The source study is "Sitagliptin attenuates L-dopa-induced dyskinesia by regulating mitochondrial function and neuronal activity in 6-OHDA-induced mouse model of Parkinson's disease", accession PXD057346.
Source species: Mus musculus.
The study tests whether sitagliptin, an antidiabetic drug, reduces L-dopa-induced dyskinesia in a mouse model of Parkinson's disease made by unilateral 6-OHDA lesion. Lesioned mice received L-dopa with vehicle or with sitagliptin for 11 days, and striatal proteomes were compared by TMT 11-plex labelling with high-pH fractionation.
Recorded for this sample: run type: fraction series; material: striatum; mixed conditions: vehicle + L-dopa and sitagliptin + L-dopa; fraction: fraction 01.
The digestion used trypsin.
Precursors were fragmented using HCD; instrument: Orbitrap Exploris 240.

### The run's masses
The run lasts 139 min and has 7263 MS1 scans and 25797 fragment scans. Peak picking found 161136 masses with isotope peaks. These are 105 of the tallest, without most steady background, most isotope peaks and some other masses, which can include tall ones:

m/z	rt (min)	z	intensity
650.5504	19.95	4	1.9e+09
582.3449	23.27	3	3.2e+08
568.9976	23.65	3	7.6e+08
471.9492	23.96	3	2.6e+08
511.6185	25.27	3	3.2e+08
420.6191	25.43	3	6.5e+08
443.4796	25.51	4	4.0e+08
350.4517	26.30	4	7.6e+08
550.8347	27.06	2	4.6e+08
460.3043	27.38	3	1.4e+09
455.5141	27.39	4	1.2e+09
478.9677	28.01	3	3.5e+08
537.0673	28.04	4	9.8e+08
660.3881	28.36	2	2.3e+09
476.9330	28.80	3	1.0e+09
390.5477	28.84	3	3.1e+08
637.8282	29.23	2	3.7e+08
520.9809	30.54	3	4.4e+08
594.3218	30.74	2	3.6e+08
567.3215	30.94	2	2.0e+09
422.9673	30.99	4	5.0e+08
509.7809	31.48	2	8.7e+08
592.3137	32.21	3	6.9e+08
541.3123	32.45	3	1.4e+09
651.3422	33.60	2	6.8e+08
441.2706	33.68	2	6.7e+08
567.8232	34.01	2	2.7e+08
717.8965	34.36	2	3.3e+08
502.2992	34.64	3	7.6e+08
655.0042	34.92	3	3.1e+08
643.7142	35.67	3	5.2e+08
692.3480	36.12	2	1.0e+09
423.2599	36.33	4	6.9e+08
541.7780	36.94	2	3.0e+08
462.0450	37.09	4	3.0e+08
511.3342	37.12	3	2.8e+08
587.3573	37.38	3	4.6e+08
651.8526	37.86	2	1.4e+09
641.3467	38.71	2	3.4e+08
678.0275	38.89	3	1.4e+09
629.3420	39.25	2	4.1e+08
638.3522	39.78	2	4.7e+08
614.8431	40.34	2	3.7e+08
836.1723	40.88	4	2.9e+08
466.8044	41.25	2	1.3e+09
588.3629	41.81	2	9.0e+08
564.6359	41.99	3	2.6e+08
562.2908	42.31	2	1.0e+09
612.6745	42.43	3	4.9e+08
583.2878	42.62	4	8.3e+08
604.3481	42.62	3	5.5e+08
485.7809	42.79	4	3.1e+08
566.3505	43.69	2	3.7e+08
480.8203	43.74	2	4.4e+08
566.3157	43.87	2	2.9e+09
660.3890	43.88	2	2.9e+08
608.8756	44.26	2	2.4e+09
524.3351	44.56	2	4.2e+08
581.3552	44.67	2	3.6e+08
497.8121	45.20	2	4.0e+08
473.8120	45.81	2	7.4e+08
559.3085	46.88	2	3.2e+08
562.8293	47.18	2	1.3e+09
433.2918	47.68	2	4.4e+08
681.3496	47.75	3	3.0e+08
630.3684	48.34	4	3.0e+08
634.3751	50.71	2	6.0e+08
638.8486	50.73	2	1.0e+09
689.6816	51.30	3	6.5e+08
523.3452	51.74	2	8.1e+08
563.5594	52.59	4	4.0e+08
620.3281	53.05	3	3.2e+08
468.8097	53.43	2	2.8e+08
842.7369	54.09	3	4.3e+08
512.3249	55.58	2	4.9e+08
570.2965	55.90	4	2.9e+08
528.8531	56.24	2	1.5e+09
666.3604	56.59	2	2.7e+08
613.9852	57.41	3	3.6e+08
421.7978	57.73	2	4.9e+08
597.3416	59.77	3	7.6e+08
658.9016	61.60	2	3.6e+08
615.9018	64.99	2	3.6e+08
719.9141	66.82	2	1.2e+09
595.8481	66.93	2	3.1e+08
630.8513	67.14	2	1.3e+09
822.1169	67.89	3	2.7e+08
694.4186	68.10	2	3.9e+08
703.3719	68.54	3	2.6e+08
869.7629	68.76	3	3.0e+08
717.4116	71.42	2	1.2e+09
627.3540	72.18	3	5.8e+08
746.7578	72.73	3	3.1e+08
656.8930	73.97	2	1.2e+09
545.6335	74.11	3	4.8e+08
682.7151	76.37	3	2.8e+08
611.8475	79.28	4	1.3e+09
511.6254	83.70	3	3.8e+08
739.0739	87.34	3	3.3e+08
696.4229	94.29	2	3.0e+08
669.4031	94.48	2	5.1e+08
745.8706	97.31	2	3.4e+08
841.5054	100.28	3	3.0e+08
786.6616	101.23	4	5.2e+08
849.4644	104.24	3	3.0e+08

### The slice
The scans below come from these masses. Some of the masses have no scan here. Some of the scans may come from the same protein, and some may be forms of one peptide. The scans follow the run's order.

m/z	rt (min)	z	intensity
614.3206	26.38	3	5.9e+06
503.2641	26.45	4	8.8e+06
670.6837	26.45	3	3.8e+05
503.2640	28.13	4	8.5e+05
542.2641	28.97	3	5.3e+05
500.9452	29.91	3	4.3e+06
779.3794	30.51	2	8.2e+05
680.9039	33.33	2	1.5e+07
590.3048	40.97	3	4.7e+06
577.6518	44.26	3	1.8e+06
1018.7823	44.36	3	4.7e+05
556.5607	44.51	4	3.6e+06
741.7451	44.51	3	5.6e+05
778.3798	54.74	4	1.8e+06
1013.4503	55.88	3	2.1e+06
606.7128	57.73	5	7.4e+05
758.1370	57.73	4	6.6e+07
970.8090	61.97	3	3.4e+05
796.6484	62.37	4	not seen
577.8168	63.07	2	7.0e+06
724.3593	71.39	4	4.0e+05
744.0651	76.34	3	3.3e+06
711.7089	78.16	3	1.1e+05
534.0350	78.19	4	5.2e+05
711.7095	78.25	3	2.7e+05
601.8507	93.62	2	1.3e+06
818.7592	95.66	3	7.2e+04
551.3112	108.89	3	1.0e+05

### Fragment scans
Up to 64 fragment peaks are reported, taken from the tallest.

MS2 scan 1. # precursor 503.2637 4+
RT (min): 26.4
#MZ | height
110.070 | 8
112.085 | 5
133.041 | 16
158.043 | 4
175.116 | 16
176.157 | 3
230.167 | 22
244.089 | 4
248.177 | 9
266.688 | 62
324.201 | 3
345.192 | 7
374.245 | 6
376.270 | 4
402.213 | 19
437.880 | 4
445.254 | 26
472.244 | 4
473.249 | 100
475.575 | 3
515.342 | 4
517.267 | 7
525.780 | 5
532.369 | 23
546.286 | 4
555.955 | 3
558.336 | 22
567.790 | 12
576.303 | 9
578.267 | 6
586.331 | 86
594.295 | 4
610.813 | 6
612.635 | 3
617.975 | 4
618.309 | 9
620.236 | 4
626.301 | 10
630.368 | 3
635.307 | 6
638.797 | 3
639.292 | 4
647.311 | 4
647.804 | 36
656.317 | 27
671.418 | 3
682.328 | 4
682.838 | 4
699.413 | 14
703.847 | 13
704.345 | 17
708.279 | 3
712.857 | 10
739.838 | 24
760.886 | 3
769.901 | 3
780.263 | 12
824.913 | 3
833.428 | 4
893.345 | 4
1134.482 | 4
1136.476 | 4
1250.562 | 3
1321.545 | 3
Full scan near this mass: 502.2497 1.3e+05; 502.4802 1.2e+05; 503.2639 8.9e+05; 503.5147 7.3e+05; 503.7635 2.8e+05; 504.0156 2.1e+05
What each peak is: y1 at 175.116 | y2 at 532.369 | y2^2+ at 266.688 | y3^2+ at 324.201 | y6^2+ at 525.780 | y7^2+ at 576.303 | y8^2+ at 656.317 | y8^3+ at 437.880 | y9^2+ at 712.857 | y9^3+ at 475.575 | y12^2+ at 833.428 | y12^3+ at 555.955 | b1 at 345.192 | b2 at 402.213 | b3 at 473.249 | b4 at 586.331 | b5 at 699.413 | b10^2+ at 682.328 | b11^2+ at 739.838 | y2-NH3 at 515.342 | y3-NH3 at 630.368 | y6-NH3^2+ at 517.267 | y7-NH3^2+ at 567.790 | y8-H2O^2+ at 647.311 | y8-NH3^2+ at 647.804 | y9-H2O^2+ at 703.847 | y9-NH3^2+ at 704.345 | y10-NH3^2+ at 760.886 | y12-NH3^2+ at 824.913 | a3 at 445.254 | a4 at 558.336 | a5 at 671.418 | imm R-NH3 at 112.085 | imm C(cam) at 133.041 | tag ion at 230.167
Ranked matches:
1. (tmt)-DGALIC(cam)TSC(cam)RDK(tmt)R	very high

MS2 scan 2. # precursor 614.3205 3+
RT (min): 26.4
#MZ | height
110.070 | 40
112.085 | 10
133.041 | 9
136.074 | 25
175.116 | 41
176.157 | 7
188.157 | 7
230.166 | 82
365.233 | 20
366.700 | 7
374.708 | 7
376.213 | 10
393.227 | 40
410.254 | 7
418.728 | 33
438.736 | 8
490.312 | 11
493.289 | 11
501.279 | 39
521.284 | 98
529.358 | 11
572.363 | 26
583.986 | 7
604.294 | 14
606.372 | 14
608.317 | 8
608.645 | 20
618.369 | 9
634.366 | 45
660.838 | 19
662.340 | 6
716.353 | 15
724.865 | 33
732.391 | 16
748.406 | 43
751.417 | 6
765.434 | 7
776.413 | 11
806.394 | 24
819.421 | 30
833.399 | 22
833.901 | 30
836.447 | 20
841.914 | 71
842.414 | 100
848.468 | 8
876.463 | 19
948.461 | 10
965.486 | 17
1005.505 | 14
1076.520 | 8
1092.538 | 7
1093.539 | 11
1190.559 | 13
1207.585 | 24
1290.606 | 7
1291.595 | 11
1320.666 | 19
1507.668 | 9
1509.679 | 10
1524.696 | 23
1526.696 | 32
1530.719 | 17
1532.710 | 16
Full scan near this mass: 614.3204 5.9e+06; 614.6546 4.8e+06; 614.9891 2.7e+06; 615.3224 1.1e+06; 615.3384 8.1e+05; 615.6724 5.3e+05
What each peak is: y1 at 175.116 | y5 at 836.447 | y5^2+ at 418.728 | y6 at 965.486 | y7 at 1093.539 | y8 at 1207.585 | y8^2+ at 604.294 | y9 at 1320.666 | y9^2+ at 660.838 | y10^2+ at 724.865 | b1 at 393.227 | b2 at 521.284 | b3 at 634.366 | b4 at 748.406 | b5 at 876.463 | b6 at 1005.505 | b7 at 1092.538 | y3-NH3 at 572.363 | y4-NH3 at 732.391 | y4-NH3^2+ at 366.700 | y5-NH3 at 819.421 | y6-NH3 at 948.461 | y7-NH3 at 1076.520 | y8-NH3 at 1190.559 | y10-NH3^2+ at 716.353 | a1 at 365.233 | a2 at 493.289 | a3 at 606.372 | a5 at 848.468 | precursor-H2O^3+ at 608.317 | precursor-NH3^3+ at 608.645 | int SC(cam)GK(tmt) at 662.340 | imm R-NH3 at 112.085 | imm C(cam) at 133.041 | imm Y at 136.074 | tag ion at 230.166
Ranked matches:
1. (tmt)-YQLNQESC(cam)GK(tmt)R	very high

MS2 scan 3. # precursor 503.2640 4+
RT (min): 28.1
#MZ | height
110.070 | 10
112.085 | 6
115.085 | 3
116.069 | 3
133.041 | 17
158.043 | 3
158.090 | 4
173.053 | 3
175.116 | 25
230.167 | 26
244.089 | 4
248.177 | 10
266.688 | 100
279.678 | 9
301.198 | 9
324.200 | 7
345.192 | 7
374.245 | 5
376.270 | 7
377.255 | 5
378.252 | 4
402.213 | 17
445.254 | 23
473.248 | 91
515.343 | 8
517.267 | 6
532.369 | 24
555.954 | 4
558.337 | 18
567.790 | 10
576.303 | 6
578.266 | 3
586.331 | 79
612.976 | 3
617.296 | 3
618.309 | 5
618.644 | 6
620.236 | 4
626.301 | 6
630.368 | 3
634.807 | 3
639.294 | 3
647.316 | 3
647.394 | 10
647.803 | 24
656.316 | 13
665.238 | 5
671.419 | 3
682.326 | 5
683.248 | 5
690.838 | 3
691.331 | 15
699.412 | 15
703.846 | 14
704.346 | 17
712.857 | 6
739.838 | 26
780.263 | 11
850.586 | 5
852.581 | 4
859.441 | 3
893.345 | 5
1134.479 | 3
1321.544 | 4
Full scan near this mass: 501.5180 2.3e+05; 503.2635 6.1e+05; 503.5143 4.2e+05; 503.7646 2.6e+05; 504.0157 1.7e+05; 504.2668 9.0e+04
The same precursor as scan 1, but 2 min later. The peaks in common include that scan's y1, y2, y2^2+, y3^2+, y7^2+, y8^2+, y9^2+ and y12^3+.
What each peak is: y1 at 175.116 | y2 at 532.369 | y2^2+ at 266.688 | y3 at 647.394 | y3^2+ at 324.200 | y7^2+ at 576.303 | y8^2+ at 656.316 | y9^2+ at 712.857 | y12^3+ at 555.954 | b1 at 345.192 | b2 at 402.213 | b3 at 473.248 | b4 at 586.331 | b5 at 699.412 | b6 at 859.441 | b10^2+ at 682.326 | b11^2+ at 739.838 | y1-NH3 at 158.090 | y2-NH3 at 515.343 | y3-NH3 at 630.368 | y6-NH3^2+ at 517.267 | y7-NH3^2+ at 567.790 | y8-H2O^2+ at 647.316 | y8-NH3^2+ at 647.803 | y9-H2O^2+ at 703.846 | y9-NH3^2+ at 704.346 | a3 at 445.254 | a4 at 558.337 | a5 at 671.419 | imm R-NH3 at 112.085 | imm C(cam) at 133.041 | tag ion at 230.167
Ranked matches:
1. (tmt)-DGALIC(cam)TSC(cam)RDK(tmt)R	very high

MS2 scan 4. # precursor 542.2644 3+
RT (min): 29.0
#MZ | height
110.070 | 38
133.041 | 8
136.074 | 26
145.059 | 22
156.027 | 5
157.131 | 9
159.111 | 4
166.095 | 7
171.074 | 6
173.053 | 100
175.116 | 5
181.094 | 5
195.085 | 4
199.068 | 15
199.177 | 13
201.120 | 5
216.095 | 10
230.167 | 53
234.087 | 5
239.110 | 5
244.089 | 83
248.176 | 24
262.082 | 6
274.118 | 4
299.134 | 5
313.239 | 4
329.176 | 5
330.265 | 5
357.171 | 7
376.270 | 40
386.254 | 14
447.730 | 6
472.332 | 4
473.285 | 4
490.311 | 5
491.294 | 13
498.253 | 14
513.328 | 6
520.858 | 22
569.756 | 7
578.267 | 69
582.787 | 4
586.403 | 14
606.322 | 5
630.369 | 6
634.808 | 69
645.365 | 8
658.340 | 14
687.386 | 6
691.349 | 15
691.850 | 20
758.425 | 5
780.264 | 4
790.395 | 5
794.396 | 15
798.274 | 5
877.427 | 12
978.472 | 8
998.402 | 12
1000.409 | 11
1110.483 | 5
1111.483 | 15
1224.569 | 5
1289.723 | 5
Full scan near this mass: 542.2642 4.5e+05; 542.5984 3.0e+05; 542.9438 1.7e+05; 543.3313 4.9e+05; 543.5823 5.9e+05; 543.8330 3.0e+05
What each peak is: y1 at 376.270 | y2 at 491.294 | y5^2+ at 447.730 | y6^2+ at 498.253 | y7^2+ at 578.267 | y8^2+ at 634.808 | y9^2+ at 691.349 | b2 at 173.053 | b3 at 244.089 | b4 at 357.171 | y2-H2O at 473.285 | y3-NH3 at 630.369 | y4-NH3 at 790.395 | y5-NH3 at 877.427 | y6-NH3 at 978.472 | y7-NH3^2+ at 569.756 | a2 at 145.059 | a3 at 216.095 | a4 at 329.176 | int C(cam)T-CO at 234.087 | int C(cam)T at 262.082 | int IC(cam) at 274.118 | imm C(cam) at 133.041 | tag ion at 230.167 | y9^2+ M+1 at 691.850
Ranked matches:
1. DGALIC(cam)TSC(cam)RDK(tmt)	very high

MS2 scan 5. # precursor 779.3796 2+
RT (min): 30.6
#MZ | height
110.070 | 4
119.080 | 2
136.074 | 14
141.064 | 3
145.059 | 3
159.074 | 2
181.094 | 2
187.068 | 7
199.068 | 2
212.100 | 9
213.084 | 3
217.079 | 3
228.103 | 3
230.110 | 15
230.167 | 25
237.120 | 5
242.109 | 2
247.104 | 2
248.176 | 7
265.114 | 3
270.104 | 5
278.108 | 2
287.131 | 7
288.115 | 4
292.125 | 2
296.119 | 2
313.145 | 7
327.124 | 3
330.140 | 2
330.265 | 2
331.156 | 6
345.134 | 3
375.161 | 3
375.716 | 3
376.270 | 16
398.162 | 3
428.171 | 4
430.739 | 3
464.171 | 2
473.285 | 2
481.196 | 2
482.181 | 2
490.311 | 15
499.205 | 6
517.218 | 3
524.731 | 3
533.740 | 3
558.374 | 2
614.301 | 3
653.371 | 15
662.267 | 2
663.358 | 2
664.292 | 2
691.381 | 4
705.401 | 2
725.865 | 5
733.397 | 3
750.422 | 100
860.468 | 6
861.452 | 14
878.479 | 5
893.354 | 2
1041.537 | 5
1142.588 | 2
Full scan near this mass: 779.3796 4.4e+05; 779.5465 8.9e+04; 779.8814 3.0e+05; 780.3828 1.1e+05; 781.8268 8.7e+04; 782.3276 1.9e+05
What each peak is: y1 at 376.270 | y2 at 490.311 | y3 at 653.371 | y4 at 750.422 | y5 at 878.479 | y6 at 1041.537 | y7 at 1142.588 | b2 at 187.068 | b3 at 288.115 | b5 at 517.218 | y2-NH3 at 473.285 | y4-NH3 at 733.397 | y5-NH3 at 861.452 | b3-H2O at 270.104 | b4-H2O at 398.162 | b5-H2O at 499.205 | b6-H2O at 662.267 | a2 at 159.074 | int DT-H2O at 199.068 | int TQ-H2O at 212.100 | int DT at 217.079 | int TQ at 230.110 | int TY-CO at 237.120 | int TY-H2O at 247.104 | int TY at 265.114 | int YN at 278.108 | int YQ at 292.125 | int TQT-H2O at 313.145 | int DTQ-H2O at 327.124 | int TQT at 331.156 | int DTQ at 345.134 | int PYN at 375.161 | imm Y at 136.074 | tag ion at 230.167
Ranked matches:
1. ADTQTYQPYNK(tmt)	very high

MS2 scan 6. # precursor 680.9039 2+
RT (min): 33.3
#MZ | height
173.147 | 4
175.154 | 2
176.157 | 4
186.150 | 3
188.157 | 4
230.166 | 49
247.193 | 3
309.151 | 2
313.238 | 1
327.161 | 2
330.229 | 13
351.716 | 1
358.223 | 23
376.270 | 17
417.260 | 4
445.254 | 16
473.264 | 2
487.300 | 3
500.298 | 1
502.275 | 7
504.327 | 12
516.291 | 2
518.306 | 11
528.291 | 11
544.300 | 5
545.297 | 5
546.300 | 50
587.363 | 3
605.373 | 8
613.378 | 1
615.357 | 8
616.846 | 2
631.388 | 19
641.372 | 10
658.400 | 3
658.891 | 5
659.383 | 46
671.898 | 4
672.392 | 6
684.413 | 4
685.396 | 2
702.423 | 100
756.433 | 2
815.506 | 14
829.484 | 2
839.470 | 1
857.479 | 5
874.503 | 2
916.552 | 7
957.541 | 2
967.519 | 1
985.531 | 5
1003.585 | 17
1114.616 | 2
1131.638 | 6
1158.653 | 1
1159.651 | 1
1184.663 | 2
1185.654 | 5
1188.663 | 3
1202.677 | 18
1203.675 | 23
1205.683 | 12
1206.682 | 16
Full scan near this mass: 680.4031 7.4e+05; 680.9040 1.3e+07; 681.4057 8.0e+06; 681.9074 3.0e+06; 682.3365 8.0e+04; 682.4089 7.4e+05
What each peak is: y1 at 376.270 | y2 at 504.327 | y3 at 605.373 | y4 at 702.423 | y4^2+ at 351.716 | y5 at 815.506 | y6 at 916.552 | y7 at 1003.585 | b1 at 358.223 | b2 at 445.254 | b3 at 546.300 | b4 at 659.383 | b5 at 756.433 | b6 at 857.479 | b7 at 985.531 | y2-NH3 at 487.300 | y3-H2O at 587.363 | y4-H2O at 684.413 | y4-NH3 at 685.396 | b3-H2O at 528.291 | b4-H2O at 641.372 | b6-H2O at 839.470 | b7-H2O at 967.519 | a1 at 330.229 | a2 at 417.260 | a3 at 518.306 | a4 at 631.388 | a6 at 829.484 | a7 at 957.541 | precursor-H2O^2+ at 671.898 | precursor-NH3^2+ at 672.392 | int PTQ-H2O at 309.151 | int PTQ at 327.161 | tag ion at 230.166
Ranked matches:
1. (tmt)-QSTLPTQK(tmt)	very high

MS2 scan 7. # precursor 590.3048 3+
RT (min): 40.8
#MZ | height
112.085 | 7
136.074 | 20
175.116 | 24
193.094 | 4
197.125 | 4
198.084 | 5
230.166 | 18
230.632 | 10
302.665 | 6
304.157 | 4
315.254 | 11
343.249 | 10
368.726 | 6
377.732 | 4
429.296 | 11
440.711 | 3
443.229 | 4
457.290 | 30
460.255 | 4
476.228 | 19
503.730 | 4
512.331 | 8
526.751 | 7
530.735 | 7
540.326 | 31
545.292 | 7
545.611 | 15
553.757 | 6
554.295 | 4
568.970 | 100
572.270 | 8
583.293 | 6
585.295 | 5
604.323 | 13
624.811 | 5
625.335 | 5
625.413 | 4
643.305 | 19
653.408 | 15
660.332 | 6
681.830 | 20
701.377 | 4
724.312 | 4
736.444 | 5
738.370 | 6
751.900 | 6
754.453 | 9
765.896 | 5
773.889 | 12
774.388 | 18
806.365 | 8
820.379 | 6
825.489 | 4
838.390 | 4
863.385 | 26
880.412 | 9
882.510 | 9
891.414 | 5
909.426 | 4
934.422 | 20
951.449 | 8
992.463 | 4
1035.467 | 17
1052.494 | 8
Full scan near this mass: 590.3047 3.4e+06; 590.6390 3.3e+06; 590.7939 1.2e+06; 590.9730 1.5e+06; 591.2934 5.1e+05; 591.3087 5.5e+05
What each peak is: y1 at 175.116 | y2 at 304.157 | y3 at 460.255 | y3^2+ at 230.632 | y5 at 660.332 | y7 at 880.412 | y7^2+ at 440.711 | y8 at 951.449 | y8^2+ at 476.228 | y9 at 1052.494 | y9^2+ at 526.751 | y10^2+ at 583.293 | b1 at 343.249 | b2 at 457.290 | b3 at 604.323 | y3-NH3 at 443.229 | y4-NH3 at 572.270 | y5-NH3 at 643.305 | y6-NH3 at 806.365 | y7-NH3 at 863.385 | y8-NH3 at 934.422 | y9-NH3 at 1035.467 | b3-CH4SO at 540.326 | b4-CH4SO at 653.408 | b5-CH4SO at 754.453 | b6-CH4SO at 825.489 | b7-CH4SO at 882.510 | a1 at 315.254 | a2 at 429.296 | precursor-CH4SO^3+ at 568.970 | imm R-NH3 at 112.085 | imm Y at 136.074 | tag ion at 230.166
Ranked matches:
1. (tmt)-INM(ox)LTAGYAERER	very high

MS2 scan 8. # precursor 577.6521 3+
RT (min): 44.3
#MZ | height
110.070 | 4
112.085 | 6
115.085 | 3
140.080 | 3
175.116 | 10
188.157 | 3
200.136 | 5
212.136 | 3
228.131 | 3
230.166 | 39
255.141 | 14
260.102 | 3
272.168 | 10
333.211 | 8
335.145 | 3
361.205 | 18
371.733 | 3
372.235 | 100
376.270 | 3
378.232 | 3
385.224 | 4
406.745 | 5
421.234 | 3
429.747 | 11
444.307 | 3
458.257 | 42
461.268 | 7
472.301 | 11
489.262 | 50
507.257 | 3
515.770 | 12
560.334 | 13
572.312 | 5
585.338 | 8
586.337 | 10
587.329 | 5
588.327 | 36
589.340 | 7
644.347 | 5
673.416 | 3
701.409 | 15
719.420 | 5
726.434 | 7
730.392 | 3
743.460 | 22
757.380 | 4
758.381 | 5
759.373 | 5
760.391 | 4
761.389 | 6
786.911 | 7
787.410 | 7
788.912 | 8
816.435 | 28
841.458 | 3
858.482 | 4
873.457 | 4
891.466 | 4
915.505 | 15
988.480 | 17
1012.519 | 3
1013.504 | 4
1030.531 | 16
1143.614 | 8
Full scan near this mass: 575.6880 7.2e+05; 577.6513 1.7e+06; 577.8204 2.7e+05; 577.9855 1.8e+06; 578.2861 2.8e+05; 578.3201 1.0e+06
What each peak is: y1 at 175.116 | y2 at 272.168 | y5 at 743.460 | y5^2+ at 372.235 | y6 at 858.482 | y6^2+ at 429.747 | y7 at 915.505 | y7^2+ at 458.257 | y8 at 1030.531 | y8^2+ at 515.770 | y9 at 1143.614 | y9^2+ at 572.312 | b1 at 361.205 | b2 at 489.262 | b3 at 588.327 | b4 at 701.409 | b5 at 816.435 | b6 at 873.457 | b7 at 988.480 | b10^2+ at 730.392 | y2-NH3 at 255.141 | y5-NH3 at 726.434 | y6-NH3 at 841.458 | y6-NH3^2+ at 421.234 | y8-NH3 at 1013.504 | y8-NH3^2+ at 507.257 | a1 at 333.211 | a2 at 461.268 | a3 at 560.334 | a4 at 673.416 | int QV-CO at 200.136 | int QV at 228.131 | int GGK(tmt) at 472.301 | int N(deam)GGK(tmt) at 587.329 | imm R-NH3 at 112.085 | tag ion at 230.166
Ranked matches:
1. (tmt)-MQVLN(deam)GN(deam)GGK(tmt)PR	very high

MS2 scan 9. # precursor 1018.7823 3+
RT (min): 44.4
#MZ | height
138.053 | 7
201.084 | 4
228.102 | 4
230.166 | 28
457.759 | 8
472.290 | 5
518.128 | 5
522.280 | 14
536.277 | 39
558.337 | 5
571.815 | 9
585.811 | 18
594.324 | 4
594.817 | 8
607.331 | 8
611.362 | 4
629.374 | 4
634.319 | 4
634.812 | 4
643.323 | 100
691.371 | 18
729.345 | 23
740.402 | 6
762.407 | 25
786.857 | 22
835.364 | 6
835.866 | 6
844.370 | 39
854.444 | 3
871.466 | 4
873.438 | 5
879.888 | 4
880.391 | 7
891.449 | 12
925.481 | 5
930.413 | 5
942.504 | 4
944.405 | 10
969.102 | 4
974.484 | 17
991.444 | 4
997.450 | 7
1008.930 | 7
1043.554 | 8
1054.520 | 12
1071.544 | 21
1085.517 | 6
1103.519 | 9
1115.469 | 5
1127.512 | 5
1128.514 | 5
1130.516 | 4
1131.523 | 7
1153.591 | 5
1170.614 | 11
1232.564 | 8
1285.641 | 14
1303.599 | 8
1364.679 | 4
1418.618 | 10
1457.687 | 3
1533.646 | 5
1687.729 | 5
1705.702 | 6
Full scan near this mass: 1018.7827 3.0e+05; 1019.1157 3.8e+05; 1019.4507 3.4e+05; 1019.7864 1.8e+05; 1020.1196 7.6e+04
What each peak is: y4 at 691.371 | y5 at 762.407 | y6 at 891.449 | b2 at 472.290 | b5 at 871.466 | b6 at 942.504 | b7 at 1071.544 | b7^2+ at 536.277 | b8 at 1170.614 | b8^2+ at 585.811 | b9 at 1285.641 | b9^2+ at 643.323 | b11 at 1457.687 | b11^2+ at 729.345 | b12^2+ at 786.857 | b13 at 1687.729 | b13^2+ at 844.370 | b14^2+ at 879.888 | b15^2+ at 944.405 | b16^2+ at 1008.930 | y6-H2O at 873.438 | y7-CH4SO at 974.484 | y8-CH4SO at 1103.519 | y9-CH4SO at 1232.564 | y10-CH4SO at 1303.599 | y11-CH4SO at 1418.618 | y12-CH4SO at 1533.646 | y14-CH4SO at 1705.702 | b3-NH3 at 611.362 | b4-NH3 at 740.402 | b5-NH3 at 854.444 | b6-NH3 at 925.481 | b7-NH3 at 1054.520 | b8-NH3 at 1153.591 | b9-H2O^2+ at 634.319 | b9-NH3^2+ at 634.812 | b13-H2O^2+ at 835.364 | a7 at 1043.554 | precursor-CH4SO^3+ at 997.450 | int AE at 201.084 | int EAK(tmt) at 558.337 | int EAK(tmt)A at 629.374 | tag ion at 230.166 | b13-H2O^2+ M+1 at 835.866 | b14^2+ M+1 at 880.391
Ranked matches:
1. (tmt)-LERENAEVDGDDDAEEM(ox)EAK(tmt)AED	very high

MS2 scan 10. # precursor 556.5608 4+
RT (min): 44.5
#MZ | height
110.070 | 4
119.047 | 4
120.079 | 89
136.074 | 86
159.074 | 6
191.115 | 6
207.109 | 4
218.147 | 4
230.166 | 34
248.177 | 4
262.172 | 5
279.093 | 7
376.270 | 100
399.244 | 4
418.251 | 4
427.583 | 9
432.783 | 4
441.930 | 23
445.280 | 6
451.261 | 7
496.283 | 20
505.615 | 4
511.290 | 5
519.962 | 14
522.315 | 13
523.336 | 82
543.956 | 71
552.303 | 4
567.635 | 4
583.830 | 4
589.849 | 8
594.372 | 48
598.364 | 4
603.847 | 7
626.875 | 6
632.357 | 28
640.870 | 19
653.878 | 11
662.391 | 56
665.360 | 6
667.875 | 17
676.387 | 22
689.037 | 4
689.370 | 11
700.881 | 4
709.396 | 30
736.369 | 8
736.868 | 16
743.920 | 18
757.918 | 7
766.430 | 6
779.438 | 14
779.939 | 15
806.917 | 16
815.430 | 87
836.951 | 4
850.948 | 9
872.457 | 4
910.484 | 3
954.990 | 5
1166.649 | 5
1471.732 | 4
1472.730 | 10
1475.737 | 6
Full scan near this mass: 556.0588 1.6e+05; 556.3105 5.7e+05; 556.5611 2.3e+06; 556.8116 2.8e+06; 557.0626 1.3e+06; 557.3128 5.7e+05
What each peak is: y1 at 376.270 | y2 at 523.336 | y2^2+ at 262.172 | y3 at 594.372 | y4 at 709.396 | y5 at 872.457 | b7^2+ at 640.870 | b7^3+ at 427.583 | b8^2+ at 676.387 | b8^3+ at 451.261 | b9^2+ at 757.918 | b9^3+ at 505.615 | b10^2+ at 815.430 | b10^3+ at 543.956 | b11^2+ at 850.948 | b11^3+ at 567.635 | b3-NH3^2+ at 445.280 | b5-NH3^2+ at 522.315 | b6-NH3^2+ at 603.847 | b7-NH3^2+ at 632.357 | b8-NH3^2+ at 667.875 | b10-NH3^2+ at 806.917 | precursor-NH3^4+ at 552.303 | int YD at 279.093 | imm F at 120.079 | imm Y at 136.074 | tag ion at 230.166
Ranked matches:
1. (tmt)-YK(tmt)RPGYGAYDAFK(tmt)	very high

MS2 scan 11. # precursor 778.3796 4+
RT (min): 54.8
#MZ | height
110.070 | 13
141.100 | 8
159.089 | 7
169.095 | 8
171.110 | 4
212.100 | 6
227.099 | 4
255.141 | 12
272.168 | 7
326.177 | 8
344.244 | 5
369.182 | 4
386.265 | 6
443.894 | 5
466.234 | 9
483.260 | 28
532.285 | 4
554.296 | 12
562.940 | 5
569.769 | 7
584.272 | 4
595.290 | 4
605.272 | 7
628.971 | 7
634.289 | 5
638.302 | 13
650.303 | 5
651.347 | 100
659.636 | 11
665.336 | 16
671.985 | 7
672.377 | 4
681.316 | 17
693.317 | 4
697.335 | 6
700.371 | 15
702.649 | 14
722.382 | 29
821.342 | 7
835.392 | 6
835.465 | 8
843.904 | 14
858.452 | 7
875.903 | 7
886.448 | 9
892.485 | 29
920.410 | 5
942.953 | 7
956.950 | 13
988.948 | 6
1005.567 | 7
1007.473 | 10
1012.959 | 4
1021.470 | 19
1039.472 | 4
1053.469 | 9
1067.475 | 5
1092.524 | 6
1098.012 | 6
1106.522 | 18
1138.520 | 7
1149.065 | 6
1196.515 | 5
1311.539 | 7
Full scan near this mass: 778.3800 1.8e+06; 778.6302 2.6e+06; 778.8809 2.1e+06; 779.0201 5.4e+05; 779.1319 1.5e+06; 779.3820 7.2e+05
What each peak is: y2 at 272.168 | y4 at 483.260 | y5 at 554.296 | y6 at 651.347 | y6^2+ at 326.177 | y7 at 722.382 | y8 at 835.465 | y9 at 892.485 | y10 at 1005.567 | b1 at 386.265 | b11^2+ at 697.335 | b15^2+ at 875.903 | b15^3+ at 584.272 | b17^2+ at 988.948 | b17^3+ at 659.636 | b18^2+ at 1053.469 | b18^3+ at 702.649 | b20^2+ at 1138.520 | y2-NH3 at 255.141 | y3-NH3 at 369.182 | y4-NH3 at 466.234 | int AP-CO at 141.100 | int AP at 169.095 | int LG at 171.110 | int PN at 212.100 | int PE at 227.099 | imm W at 159.089
Ranked matches:
1. (tmt)-RPGTGGGYRM(ox)DGWGGPEELGLAPAPNPR	high

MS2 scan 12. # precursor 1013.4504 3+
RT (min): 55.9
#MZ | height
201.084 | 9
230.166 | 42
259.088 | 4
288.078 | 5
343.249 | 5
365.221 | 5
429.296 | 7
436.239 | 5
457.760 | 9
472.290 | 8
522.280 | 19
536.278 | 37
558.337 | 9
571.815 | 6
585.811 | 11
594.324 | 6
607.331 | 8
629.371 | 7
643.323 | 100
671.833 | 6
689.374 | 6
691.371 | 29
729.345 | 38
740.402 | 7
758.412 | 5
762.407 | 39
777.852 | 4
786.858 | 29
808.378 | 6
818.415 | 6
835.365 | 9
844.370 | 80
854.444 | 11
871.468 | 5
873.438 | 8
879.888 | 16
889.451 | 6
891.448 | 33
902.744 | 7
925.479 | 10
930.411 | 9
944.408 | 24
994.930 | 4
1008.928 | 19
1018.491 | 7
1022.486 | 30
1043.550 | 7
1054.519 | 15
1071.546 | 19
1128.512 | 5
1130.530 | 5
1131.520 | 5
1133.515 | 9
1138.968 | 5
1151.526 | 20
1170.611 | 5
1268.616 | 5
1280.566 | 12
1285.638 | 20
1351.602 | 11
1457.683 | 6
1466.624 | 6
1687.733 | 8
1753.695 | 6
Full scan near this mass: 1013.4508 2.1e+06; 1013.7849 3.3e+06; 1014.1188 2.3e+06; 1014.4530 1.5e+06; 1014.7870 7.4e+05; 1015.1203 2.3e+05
Against scan 9, the neutral mass is about 16.00 Da lighter. Shared peaks include scan 9's b13, b13^2+, b14^2+, b15^2+, b16^2+, y4, y5 and y6.
What each peak is: y4 at 691.371 | y5 at 762.407 | y6 at 891.448 | y7 at 1022.486 | y8 at 1151.526 | y9 at 1280.566 | y10 at 1351.602 | y11 at 1466.624 | y14 at 1753.695 | b1 at 343.249 | b2 at 472.290 | b5 at 871.468 | b5^2+ at 436.239 | b7 at 1071.546 | b7^2+ at 536.278 | b8 at 1170.611 | b8^2+ at 585.811 | b9 at 1285.638 | b9^2+ at 643.323 | b10^2+ at 671.833 | b11 at 1457.683 | b11^2+ at 729.345 | b12^2+ at 786.858 | b13 at 1687.733 | b13^2+ at 844.370 | b14^2+ at 879.888 | b15^2+ at 944.408 | b16^2+ at 1008.928 | b18^2+ at 1138.968 | y6-H2O at 873.438 | y8-H2O at 1133.515 | b4-NH3 at 740.402 | b5-NH3 at 854.444 | b6-NH3 at 925.479 | b7-NH3 at 1054.519 | b9-NH3 at 1268.616 | b12-H2O^2+ at 777.852 | b13-H2O^2+ at 835.365 | a7 at 1043.550 | int AE at 201.084 | int EE at 259.088 | int DGD at 288.078 | int AK(tmt) at 429.296 | int EAK(tmt) at 558.337 | int EAK(tmt)A at 629.371 | int MEAK(tmt) at 689.374 | tag ion at 230.166
Ranked matches:
1. (tmt)-LERENAEVDGDDDAEEMEAK(tmt)AED	very high

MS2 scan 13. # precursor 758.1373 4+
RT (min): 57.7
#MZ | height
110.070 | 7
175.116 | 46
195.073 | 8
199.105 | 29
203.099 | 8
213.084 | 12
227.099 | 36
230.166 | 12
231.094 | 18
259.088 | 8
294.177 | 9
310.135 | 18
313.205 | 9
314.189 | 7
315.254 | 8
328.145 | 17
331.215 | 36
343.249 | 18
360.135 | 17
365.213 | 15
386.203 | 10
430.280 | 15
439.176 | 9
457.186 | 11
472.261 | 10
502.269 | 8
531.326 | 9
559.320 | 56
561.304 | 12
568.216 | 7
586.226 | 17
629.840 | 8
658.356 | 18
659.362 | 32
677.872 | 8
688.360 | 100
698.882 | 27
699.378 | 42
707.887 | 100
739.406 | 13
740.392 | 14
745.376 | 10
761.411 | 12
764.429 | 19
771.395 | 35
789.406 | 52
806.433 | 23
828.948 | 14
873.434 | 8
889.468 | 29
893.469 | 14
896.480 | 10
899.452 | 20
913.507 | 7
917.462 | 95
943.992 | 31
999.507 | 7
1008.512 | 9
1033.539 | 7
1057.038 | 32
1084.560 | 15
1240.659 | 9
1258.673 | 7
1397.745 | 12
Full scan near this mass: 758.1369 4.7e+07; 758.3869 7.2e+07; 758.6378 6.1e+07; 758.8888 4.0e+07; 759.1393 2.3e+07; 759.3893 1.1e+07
What each peak is: y1 at 175.116 | y2 at 331.215 | y8 at 913.507 | y10^2+ at 561.304 | y12^2+ at 659.362 | y13^2+ at 707.887 | y13^3+ at 472.261 | y14^2+ at 764.429 | y15^2+ at 828.948 | y16^2+ at 893.469 | y17^2+ at 943.992 | y18^2+ at 1008.512 | y19^2+ at 1057.038 | b1 at 343.249 | b2 at 430.280 | b3 at 559.320 | b4 at 688.360 | b5 at 789.406 | b6 at 917.462 | y2-H2O at 313.205 | y2-NH3 at 314.189 | y6-H2O at 739.406 | y6-NH3 at 740.392 | y8-NH3 at 896.480 | y9-NH3 at 1033.539 | y13-NH3 at 1397.745 | y13-H2O^2+ at 698.882 | y13-NH3^2+ at 699.378 | y18-H2O^2+ at 999.507 | b5-H2O at 771.395 | b6-H2O at 899.452 | a1 at 315.254 | a3 at 531.326 | a5 at 761.411 | a6 at 889.468 | int PE-CO at 199.105 | int ET-CO at 203.099 | int ET-H2O at 213.084 | int PE at 227.099 | int ET at 231.094 | int EE at 259.088 | int PPV at 294.177 | int PET-H2O at 310.135 | int PET at 328.145 | int EET at 360.135 | int PPVA at 365.213 | int PETE at 457.186 | int PPVAH at 502.269 | int PETEE at 586.226 | imm H at 110.070 | tag ion at 230.166
Ranked matches:
1. (tmt)-ISEETQPETEELPPVAHGVPITDRR	very high

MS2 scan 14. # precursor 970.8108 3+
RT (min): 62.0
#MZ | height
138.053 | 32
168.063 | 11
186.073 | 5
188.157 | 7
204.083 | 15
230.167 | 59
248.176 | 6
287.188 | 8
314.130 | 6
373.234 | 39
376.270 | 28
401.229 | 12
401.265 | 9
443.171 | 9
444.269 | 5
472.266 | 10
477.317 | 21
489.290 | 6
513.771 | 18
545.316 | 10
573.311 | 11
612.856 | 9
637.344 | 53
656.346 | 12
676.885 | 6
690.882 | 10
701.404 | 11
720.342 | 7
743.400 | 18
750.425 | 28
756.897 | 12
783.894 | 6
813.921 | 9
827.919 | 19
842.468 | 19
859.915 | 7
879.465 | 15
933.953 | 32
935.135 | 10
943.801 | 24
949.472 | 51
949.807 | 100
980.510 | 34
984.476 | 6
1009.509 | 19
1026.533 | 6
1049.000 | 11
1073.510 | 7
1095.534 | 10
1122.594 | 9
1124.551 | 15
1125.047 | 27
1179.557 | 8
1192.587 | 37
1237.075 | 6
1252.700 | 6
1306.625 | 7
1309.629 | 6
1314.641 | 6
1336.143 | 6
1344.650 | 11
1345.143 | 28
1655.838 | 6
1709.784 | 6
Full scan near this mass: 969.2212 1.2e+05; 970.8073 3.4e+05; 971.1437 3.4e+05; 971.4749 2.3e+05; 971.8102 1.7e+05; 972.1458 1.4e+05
What each peak is: y1 at 376.270 | y2 at 477.317 | y3 at 637.344 | y4 at 750.425 | y5 at 879.465 | y6 at 980.510 | y7 at 1095.534 | y8 at 1192.587 | y9 at 1306.625 | b1 at 287.188 | b2 at 401.229 | b3 at 472.266 | b4 at 573.311 | b5 at 720.342 | b13^2+ at 859.915 | b5-CH4SO at 656.346 | b8-CH4SO at 1026.533 | b8-NH3 at 1073.510 | b10-CH4SO at 1252.700 | a2 at 373.234 | a3 at 444.269 | a4 at 545.316 | precursor-CH4SO^3+ at 949.472 | int PDT at 314.130 | int PDTE at 443.171 | tag ion at 230.167 | precursor-CH4SO^3+ M+1 at 949.807
Ranked matches:
1. (tmt)-GNATM(ox)VRDILQC(cam)NPDTEIC(cam)TK(tmt)	very high

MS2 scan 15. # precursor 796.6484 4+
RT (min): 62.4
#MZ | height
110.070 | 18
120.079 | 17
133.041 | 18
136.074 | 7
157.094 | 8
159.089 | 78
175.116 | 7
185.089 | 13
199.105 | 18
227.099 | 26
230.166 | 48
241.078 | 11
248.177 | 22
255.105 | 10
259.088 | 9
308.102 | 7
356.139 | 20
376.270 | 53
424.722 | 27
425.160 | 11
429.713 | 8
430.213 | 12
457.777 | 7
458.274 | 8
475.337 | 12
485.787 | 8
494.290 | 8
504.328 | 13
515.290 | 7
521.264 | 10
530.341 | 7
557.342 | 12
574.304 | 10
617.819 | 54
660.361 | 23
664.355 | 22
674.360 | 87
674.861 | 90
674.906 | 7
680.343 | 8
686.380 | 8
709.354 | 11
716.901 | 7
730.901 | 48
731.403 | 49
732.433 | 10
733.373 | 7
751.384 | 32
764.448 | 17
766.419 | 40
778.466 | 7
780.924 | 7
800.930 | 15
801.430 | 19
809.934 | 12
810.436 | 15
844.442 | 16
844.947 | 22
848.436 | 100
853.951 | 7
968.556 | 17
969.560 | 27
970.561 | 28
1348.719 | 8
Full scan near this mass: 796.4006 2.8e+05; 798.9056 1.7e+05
What each peak is: y1 at 376.270 | y2 at 504.328 | y3 at 664.355 | y4 at 751.384 | y5 at 848.436 | y5^2+ at 424.722 | b5^2+ at 494.290 | b6^2+ at 574.304 | b7^2+ at 617.819 | b8^2+ at 674.360 | b9^2+ at 730.901 | b10^2+ at 766.419 | b11^2+ at 809.934 | y4-H2O at 733.373 | b5-H2O at 969.560 | b11-H2O^2+ at 800.930 | b12-H2O^2+ at 844.442 | int SP-CO at 157.094 | int SP at 185.089 | int PE-CO at 199.105 | int PE at 227.099 | int EE-H2O at 241.078 | int EE at 259.088 | int PEE at 356.139 | imm C(cam) at 133.041 | imm W at 159.089 | tag ion at 230.166 | b8^2+ M+1 at 674.861 | b9^2+ M+1 at 731.403 | b11-H2O^2+ M+1 at 801.430 | b11^2+ M+1 at 810.436 | b12-H2O^2+ M+1 at 844.947 | b5-H2O M+1 at 970.561
Ranked matches:
1. (tmt)-K(tmt)SPSEC(cam)SLIASSPEESWPSC(cam)QK(tmt) as its M+2 isotope	very high

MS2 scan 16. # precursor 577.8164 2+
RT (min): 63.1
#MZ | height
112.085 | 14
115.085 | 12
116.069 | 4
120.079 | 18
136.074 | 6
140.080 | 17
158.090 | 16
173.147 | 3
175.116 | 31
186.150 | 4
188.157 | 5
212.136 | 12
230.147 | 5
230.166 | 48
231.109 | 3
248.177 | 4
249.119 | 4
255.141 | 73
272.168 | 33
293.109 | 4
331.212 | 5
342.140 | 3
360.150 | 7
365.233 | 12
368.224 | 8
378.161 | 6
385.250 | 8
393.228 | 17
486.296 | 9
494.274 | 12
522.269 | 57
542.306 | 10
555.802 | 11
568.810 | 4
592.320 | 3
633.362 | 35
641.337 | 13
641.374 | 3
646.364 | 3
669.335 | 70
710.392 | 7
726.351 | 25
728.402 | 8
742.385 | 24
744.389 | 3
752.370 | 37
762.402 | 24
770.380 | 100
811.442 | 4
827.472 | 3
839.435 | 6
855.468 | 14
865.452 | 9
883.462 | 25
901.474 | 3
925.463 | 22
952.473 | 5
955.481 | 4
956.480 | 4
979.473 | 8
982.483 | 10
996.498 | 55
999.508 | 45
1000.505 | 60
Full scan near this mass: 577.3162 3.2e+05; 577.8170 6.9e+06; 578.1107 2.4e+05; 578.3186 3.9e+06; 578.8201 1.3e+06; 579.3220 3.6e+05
What each peak is: y1 at 175.116 | y2 at 272.168 | y3 at 385.250 | y4 at 486.296 | y5 at 633.362 | y6 at 762.402 | b1 at 393.228 | b2 at 522.269 | b3 at 669.335 | b4 at 770.380 | b5 at 883.462 | y1-NH3 at 158.090 | y2-NH3 at 255.141 | y3-NH3 at 368.224 | y6-H2O at 744.389 | b4-H2O at 752.370 | b5-H2O at 865.452 | a1 at 365.233 | a2 at 494.274 | a3 at 641.337 | a4 at 742.385 | a5 at 855.468 | precursor-H2O^2+ at 568.810 | int FT-H2O at 231.109 | int FT at 249.119 | int EFT-H2O at 360.150 | int EFT at 378.161 | imm R-NH3 at 112.085 | imm F at 120.079 | imm Y at 136.074 | tag ion at 230.166
Ranked matches:
1. (tmt)-YEFTLPR	very high

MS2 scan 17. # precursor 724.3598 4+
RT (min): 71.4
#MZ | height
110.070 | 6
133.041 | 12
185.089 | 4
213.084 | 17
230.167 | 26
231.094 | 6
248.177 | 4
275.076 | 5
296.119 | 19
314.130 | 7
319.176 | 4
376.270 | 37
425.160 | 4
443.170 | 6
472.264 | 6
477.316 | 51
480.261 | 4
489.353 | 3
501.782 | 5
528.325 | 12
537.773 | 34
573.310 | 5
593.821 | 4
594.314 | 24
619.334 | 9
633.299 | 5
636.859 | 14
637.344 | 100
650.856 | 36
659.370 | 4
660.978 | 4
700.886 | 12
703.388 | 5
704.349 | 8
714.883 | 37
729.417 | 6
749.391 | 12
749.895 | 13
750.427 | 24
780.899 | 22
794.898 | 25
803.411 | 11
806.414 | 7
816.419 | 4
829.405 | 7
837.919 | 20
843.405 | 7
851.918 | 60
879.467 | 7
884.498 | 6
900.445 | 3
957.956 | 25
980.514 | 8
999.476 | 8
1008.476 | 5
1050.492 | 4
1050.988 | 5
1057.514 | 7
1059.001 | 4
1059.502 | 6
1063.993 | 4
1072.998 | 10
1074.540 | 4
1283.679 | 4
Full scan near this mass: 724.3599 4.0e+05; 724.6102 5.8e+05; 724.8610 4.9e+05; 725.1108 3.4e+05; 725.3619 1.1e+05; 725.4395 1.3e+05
Compared with scan 14, this peptide measures about 16.00 Da lighter. Recurring here: scan 14's b3, b4, y1, y2, y3, y4, y5 and y6. Shifted by that mass, divided by the ion's charge: scan 14's b5 to 704.349, b13^2+ to 851.918.
What each peak is: y1 at 376.270 | y2 at 477.316 | y3 at 637.344 | y3^2+ at 319.176 | y4 at 750.427 | y5 at 879.467 | y6 at 980.514 | b3 at 472.264 | b4 at 573.310 | b5 at 704.349 | b6 at 803.411 | b7^2+ at 480.261 | b8 at 1074.540 | b8^2+ at 537.773 | b9^2+ at 594.314 | b10^2+ at 650.856 | b11^2+ at 714.883 | b12^2+ at 794.898 | b13^2+ at 851.918 | b14^2+ at 900.445 | b15^2+ at 957.956 | b16^2+ at 1008.476 | b17^2+ at 1072.998 | y3-H2O at 619.334 | b8-NH3 at 1057.514 | b10-NH3 at 1283.679 | b13-NH3^2+ at 843.405 | b16-H2O^2+ at 999.476 | b17-H2O^2+ at 1063.993 | int PD-CO at 185.089 | int PD at 213.084 | int TE at 231.094 | int C(cam)N at 275.076 | int PDT-H2O at 296.119 | int PDT at 314.130 | int PDTE at 443.170 | imm C(cam) at 133.041 | tag ion at 230.167
Ranked matches:
1. (tmt)-GNATMVRDILQC(cam)NPDTEIC(cam)TK(tmt)	very high

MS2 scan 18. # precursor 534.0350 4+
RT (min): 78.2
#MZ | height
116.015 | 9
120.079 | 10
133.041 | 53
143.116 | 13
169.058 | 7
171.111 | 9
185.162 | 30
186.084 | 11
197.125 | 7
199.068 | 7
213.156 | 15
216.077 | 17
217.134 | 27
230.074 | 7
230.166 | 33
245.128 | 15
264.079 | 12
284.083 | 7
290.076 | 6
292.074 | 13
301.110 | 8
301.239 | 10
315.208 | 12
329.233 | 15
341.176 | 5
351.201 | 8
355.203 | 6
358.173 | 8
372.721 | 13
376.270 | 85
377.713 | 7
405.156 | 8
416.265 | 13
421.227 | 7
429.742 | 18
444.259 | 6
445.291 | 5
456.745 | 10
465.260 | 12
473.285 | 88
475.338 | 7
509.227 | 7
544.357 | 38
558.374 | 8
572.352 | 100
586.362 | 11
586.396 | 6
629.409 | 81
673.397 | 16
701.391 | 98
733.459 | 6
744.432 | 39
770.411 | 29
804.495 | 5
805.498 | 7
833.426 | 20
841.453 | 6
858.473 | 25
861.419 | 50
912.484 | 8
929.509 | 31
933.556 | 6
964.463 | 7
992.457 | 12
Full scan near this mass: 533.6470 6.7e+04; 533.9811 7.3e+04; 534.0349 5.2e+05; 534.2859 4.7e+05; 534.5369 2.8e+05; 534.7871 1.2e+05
What each peak is: y1 at 376.270 | y2 at 475.338 | y3 at 558.374 | y4 at 629.409 | y4^2+ at 315.208 | y5 at 744.432 | y5^2+ at 372.721 | y6 at 858.473 | y6^2+ at 429.742 | y7 at 929.509 | y7^2+ at 465.260 | b1 at 329.233 | b2 at 416.265 | b3 at 473.285 | b4 at 572.352 | b5 at 701.391 | b6 at 861.419 | b7 at 992.457 | y6-NH3 at 841.453 | y6-NH3^2+ at 421.227 | y7-NH3 at 912.484 | y7-NH3^2+ at 456.745 | a1 at 301.239 | a3 at 445.291 | a4 at 544.357 | a5 at 673.397 | a6 at 833.426 | a7 at 964.463 | int VA-CO at 143.116 | int VA at 171.111 | int IV-CO at 185.162 | int AN at 186.084 | int IV at 213.156 | int MI-CO at 217.134 | int ND at 230.074 | int MI at 245.128 | int C(cam)M-CO at 264.079 | int EC(cam) at 290.076 | int C(cam)M at 292.074 | int AND at 301.110 | int C(cam)MI at 405.156 | imm C(cam) at 133.041 | tag ion at 230.166
Ranked matches:
1. (tmt)-VSGVEC(cam)MIVANDAT(-h2o)VK(tmt)	high

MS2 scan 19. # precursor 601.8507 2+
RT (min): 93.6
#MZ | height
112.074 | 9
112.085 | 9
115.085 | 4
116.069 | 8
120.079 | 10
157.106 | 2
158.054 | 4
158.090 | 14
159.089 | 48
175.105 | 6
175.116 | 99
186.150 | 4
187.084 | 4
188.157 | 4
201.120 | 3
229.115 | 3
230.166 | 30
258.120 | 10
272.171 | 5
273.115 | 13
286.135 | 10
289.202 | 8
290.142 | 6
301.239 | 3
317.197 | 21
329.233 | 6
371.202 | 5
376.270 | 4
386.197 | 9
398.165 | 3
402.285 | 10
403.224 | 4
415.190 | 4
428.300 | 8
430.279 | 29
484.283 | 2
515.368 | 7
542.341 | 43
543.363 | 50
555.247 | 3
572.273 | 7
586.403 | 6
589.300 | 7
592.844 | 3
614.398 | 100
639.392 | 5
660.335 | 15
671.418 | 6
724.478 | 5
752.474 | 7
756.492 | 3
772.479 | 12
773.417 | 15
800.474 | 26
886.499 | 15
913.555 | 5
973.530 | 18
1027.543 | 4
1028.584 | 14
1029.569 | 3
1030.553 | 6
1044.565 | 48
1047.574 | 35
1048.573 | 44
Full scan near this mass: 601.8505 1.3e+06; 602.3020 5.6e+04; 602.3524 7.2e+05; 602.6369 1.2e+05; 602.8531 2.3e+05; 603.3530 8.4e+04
What each peak is: y1 at 175.116 | y2 at 290.142 | y3 at 403.224 | y4 at 589.300 | y5 at 660.335 | y6 at 773.417 | y7 at 886.499 | b1 at 317.197 | b2 at 430.279 | b3 at 543.363 | b4 at 614.398 | b5 at 800.474 | b6 at 913.555 | b7 at 1028.584 | y1-H2O at 157.106 | y1-NH3 at 158.090 | y2-NH3 at 273.115 | y3-NH3 at 386.197 | y4-NH3 at 572.273 | a1 at 289.202 | a2 at 402.285 | a3 at 515.368 | a4 at 586.403 | a5 at 772.479 | precursor-H2O^2+ at 592.844 | int LD-CO at 201.120 | int LD at 229.115 | int AW at 258.120 | int LAW at 371.202 | int WLD at 415.190 | int LLAW at 484.283 | imm R-NH3 at 112.085 | imm W at 159.089 | tag ion at 230.166
Ranked matches:
1. (tmt)-SLLAWLDR	very high

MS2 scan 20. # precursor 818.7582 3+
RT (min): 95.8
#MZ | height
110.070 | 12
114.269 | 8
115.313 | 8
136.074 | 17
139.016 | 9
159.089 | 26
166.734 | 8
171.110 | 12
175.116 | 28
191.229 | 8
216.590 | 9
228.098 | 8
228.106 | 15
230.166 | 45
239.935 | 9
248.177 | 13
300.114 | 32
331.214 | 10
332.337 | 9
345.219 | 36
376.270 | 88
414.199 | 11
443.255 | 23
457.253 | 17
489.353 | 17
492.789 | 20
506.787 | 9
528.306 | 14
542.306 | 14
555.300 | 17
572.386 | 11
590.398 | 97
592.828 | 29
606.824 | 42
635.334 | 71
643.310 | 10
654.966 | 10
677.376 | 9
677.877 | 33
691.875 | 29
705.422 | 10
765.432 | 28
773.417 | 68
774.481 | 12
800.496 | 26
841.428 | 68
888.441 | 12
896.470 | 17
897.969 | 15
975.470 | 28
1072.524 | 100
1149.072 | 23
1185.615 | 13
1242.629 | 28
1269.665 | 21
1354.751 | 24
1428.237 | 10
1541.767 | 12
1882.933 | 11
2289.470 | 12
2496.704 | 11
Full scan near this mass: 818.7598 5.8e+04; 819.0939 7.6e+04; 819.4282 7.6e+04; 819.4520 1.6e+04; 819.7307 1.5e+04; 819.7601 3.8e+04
What each peak is: y1 at 175.116 | y3 at 345.219 | y6 at 773.417 | y7 at 888.441 | y8 at 975.470 | y9 at 1072.524 | y10 at 1185.615 | y11 at 1242.629 | y14 at 1541.767 | y17 at 1882.933 | b6^2+ at 457.253 | b7^2+ at 506.787 | b8^2+ at 542.306 | b9^2+ at 606.824 | b10 at 1269.665 | b10^2+ at 635.334 | b11^2+ at 691.875 | b14^2+ at 841.428 | b15^2+ at 897.969 | y5-NH3 at 643.310 | b3-NH3 at 555.300 | b5-NH3 at 765.432 | b6-NH3 at 896.470 | a1 at 331.214 | int VA at 171.110 | int PSD at 300.114 | imm W at 159.089 | tag ion at 230.166
Ranked matches:
1. (tmt)-EGRPLMVAEGLPSDLWEGLR	very high

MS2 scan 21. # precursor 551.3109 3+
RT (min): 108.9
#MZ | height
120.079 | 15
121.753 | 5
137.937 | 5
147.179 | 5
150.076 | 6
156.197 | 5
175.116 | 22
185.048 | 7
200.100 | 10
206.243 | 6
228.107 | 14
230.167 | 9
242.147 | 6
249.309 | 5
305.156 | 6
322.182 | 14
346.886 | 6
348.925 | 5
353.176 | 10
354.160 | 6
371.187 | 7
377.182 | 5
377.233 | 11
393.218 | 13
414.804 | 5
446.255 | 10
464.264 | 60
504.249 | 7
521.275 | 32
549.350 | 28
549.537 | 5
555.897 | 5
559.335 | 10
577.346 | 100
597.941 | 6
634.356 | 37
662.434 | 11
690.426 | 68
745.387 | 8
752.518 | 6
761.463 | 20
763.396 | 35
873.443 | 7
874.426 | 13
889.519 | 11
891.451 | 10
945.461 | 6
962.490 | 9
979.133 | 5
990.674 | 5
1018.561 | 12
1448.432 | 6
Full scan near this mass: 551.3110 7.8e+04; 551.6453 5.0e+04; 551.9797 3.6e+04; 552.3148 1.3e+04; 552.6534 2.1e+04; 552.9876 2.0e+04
What each peak is: y1 at 175.116 | y2 at 322.182 | y3 at 393.218 | y4 at 521.275 | y5 at 634.356 | y6 at 763.396 | y7 at 891.451 | y8 at 962.490 | b1 at 377.233 | b2 at 464.264 | b3 at 577.346 | b4 at 690.426 | b5 at 761.463 | b6 at 889.519 | b7 at 1018.561 | y2-NH3 at 305.156 | y4-NH3 at 504.249 | y6-H2O at 745.387 | y7-H2O at 873.443 | y7-NH3 at 874.426 | y8-NH3 at 945.461 | b2-H2O at 446.255 | b3-H2O at 559.335 | a3 at 549.350 | a4 at 662.434 | int AQ at 200.100 | int LQ at 242.147 | int QEL-H2O at 353.176 | int QEL at 371.187 | imm F at 120.079 | tag ion at 230.167
Ranked matches:
1. (tmt)-FSLLAQELQAFR	very high

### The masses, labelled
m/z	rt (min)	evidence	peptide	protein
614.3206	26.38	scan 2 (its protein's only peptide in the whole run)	(tmt)-YQLNQESC(cam)GK(tmt)R	Cx3cl1 (rests on one peptide)
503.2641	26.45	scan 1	(tmt)-DGALIC(cam)TSC(cam)RDK(tmt)R	Coro1a
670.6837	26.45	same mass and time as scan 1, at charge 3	(tmt)-DGALIC(cam)TSC(cam)RDK(tmt)R	Coro1a
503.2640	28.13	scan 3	(tmt)-DGALIC(cam)TSC(cam)RDK(tmt)R	Coro1a
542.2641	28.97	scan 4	DGALIC(cam)TSC(cam)RDK(tmt)	Coro1a
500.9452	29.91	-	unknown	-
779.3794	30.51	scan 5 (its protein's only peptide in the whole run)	ADTQTYQPYNK(tmt)	Erh (rests on one peptide)
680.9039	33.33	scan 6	(tmt)-QSTLPTQK(tmt)	Cnksr2
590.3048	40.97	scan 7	(tmt)-INM(ox)LTAGYAERER	Cnksr2
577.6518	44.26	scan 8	(tmt)-MQVLN(deam)GN(deam)GGK(tmt)PR	Cnksr2
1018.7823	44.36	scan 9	(tmt)-LERENAEVDGDDDAEEM(ox)EAK(tmt)AED	Eif2s1
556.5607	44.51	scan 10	(tmt)-YK(tmt)RPGYGAYDAFK(tmt)	Eif2s1
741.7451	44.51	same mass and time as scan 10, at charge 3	(tmt)-YK(tmt)RPGYGAYDAFK(tmt)	Eif2s1
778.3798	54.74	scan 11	(tmt)-RPGTGGGYRM(ox)DGWGGPEELGLAPAPNPR	Shisa7
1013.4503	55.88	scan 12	(tmt)-LERENAEVDGDDDAEEMEAK(tmt)AED	Eif2s1
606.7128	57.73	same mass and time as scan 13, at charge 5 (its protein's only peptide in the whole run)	(tmt)-ISEETQPETEELPPVAHGVPITDRR	Impact (rests on one peptide)
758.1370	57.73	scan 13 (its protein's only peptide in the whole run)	(tmt)-ISEETQPETEELPPVAHGVPITDRR	Impact (rests on one peptide)
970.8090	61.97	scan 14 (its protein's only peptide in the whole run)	(tmt)-GNATM(ox)VRDILQC(cam)NPDTEIC(cam)TK(tmt)	Kidins220 (rests on one peptide)
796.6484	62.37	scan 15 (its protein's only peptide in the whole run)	(tmt)-K(tmt)SPSEC(cam)SLIASSPEESWPSC(cam)QK(tmt) as its M+2 isotope	Kidins220 (rests on one peptide)
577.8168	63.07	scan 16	(tmt)-YEFTLPR	Shisa7
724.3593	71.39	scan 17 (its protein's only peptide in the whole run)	(tmt)-GNATMVRDILQC(cam)NPDTEIC(cam)TK(tmt)	Kidins220 (rests on one peptide)
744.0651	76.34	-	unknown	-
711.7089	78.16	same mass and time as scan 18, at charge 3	(tmt)-VSGVEC(cam)MIVANDAT(-h2o)VK(tmt)	Mccc2
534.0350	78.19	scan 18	(tmt)-VSGVEC(cam)MIVANDAT(-h2o)VK(tmt)	Mccc2
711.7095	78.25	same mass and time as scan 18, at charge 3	(tmt)-VSGVEC(cam)MIVANDAT(-h2o)VK(tmt)	Mccc2
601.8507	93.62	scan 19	(tmt)-SLLAWLDR	Cnksr2
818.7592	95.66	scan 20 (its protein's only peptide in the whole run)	(tmt)-EGRPLMVAEGLPSDLWEGLR	Tut1 (rests on one peptide)
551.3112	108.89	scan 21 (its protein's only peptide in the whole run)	(tmt)-FSLLAQELQAFR	Tspoap1 (rests on one peptide)

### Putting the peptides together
- Scans 1, 3 and 4: 2 peptides of Coronin-1A (Coro1a, O89053). These scans cover residues 187-199 of its 461 residues.
- Scans 6, 7, 8 and 19: 4 peptides of Connector enhancer of kinase suppressor of ras 2 (Cnksr2, Q80YA9). These scans cover residues 137-144, 664-676, 807-814 and 832-843 of its 1032 residues.
- Scans 9, 10 and 12: 2 peptides of Eukaryotic translation initiation factor 2 subunit 1 (Eif2s1, Q6ZWX6). These scans cover residues 142-154 and 293-315 of its 315 residues.
- Scans 11 and 16: 2 peptides of Protein shisa-7 (Shisa7, Q8C3Q5). These scans cover residues 374-401 and 419-425 of its 558 residues.
- Scans 14, 15 and 17: 2 peptides of Kinase D-interacting substrate of 220 kDa (Kidins220, E9Q9B7). These scans cover residues 313-333 and 1674-1695 of its 1793 residues.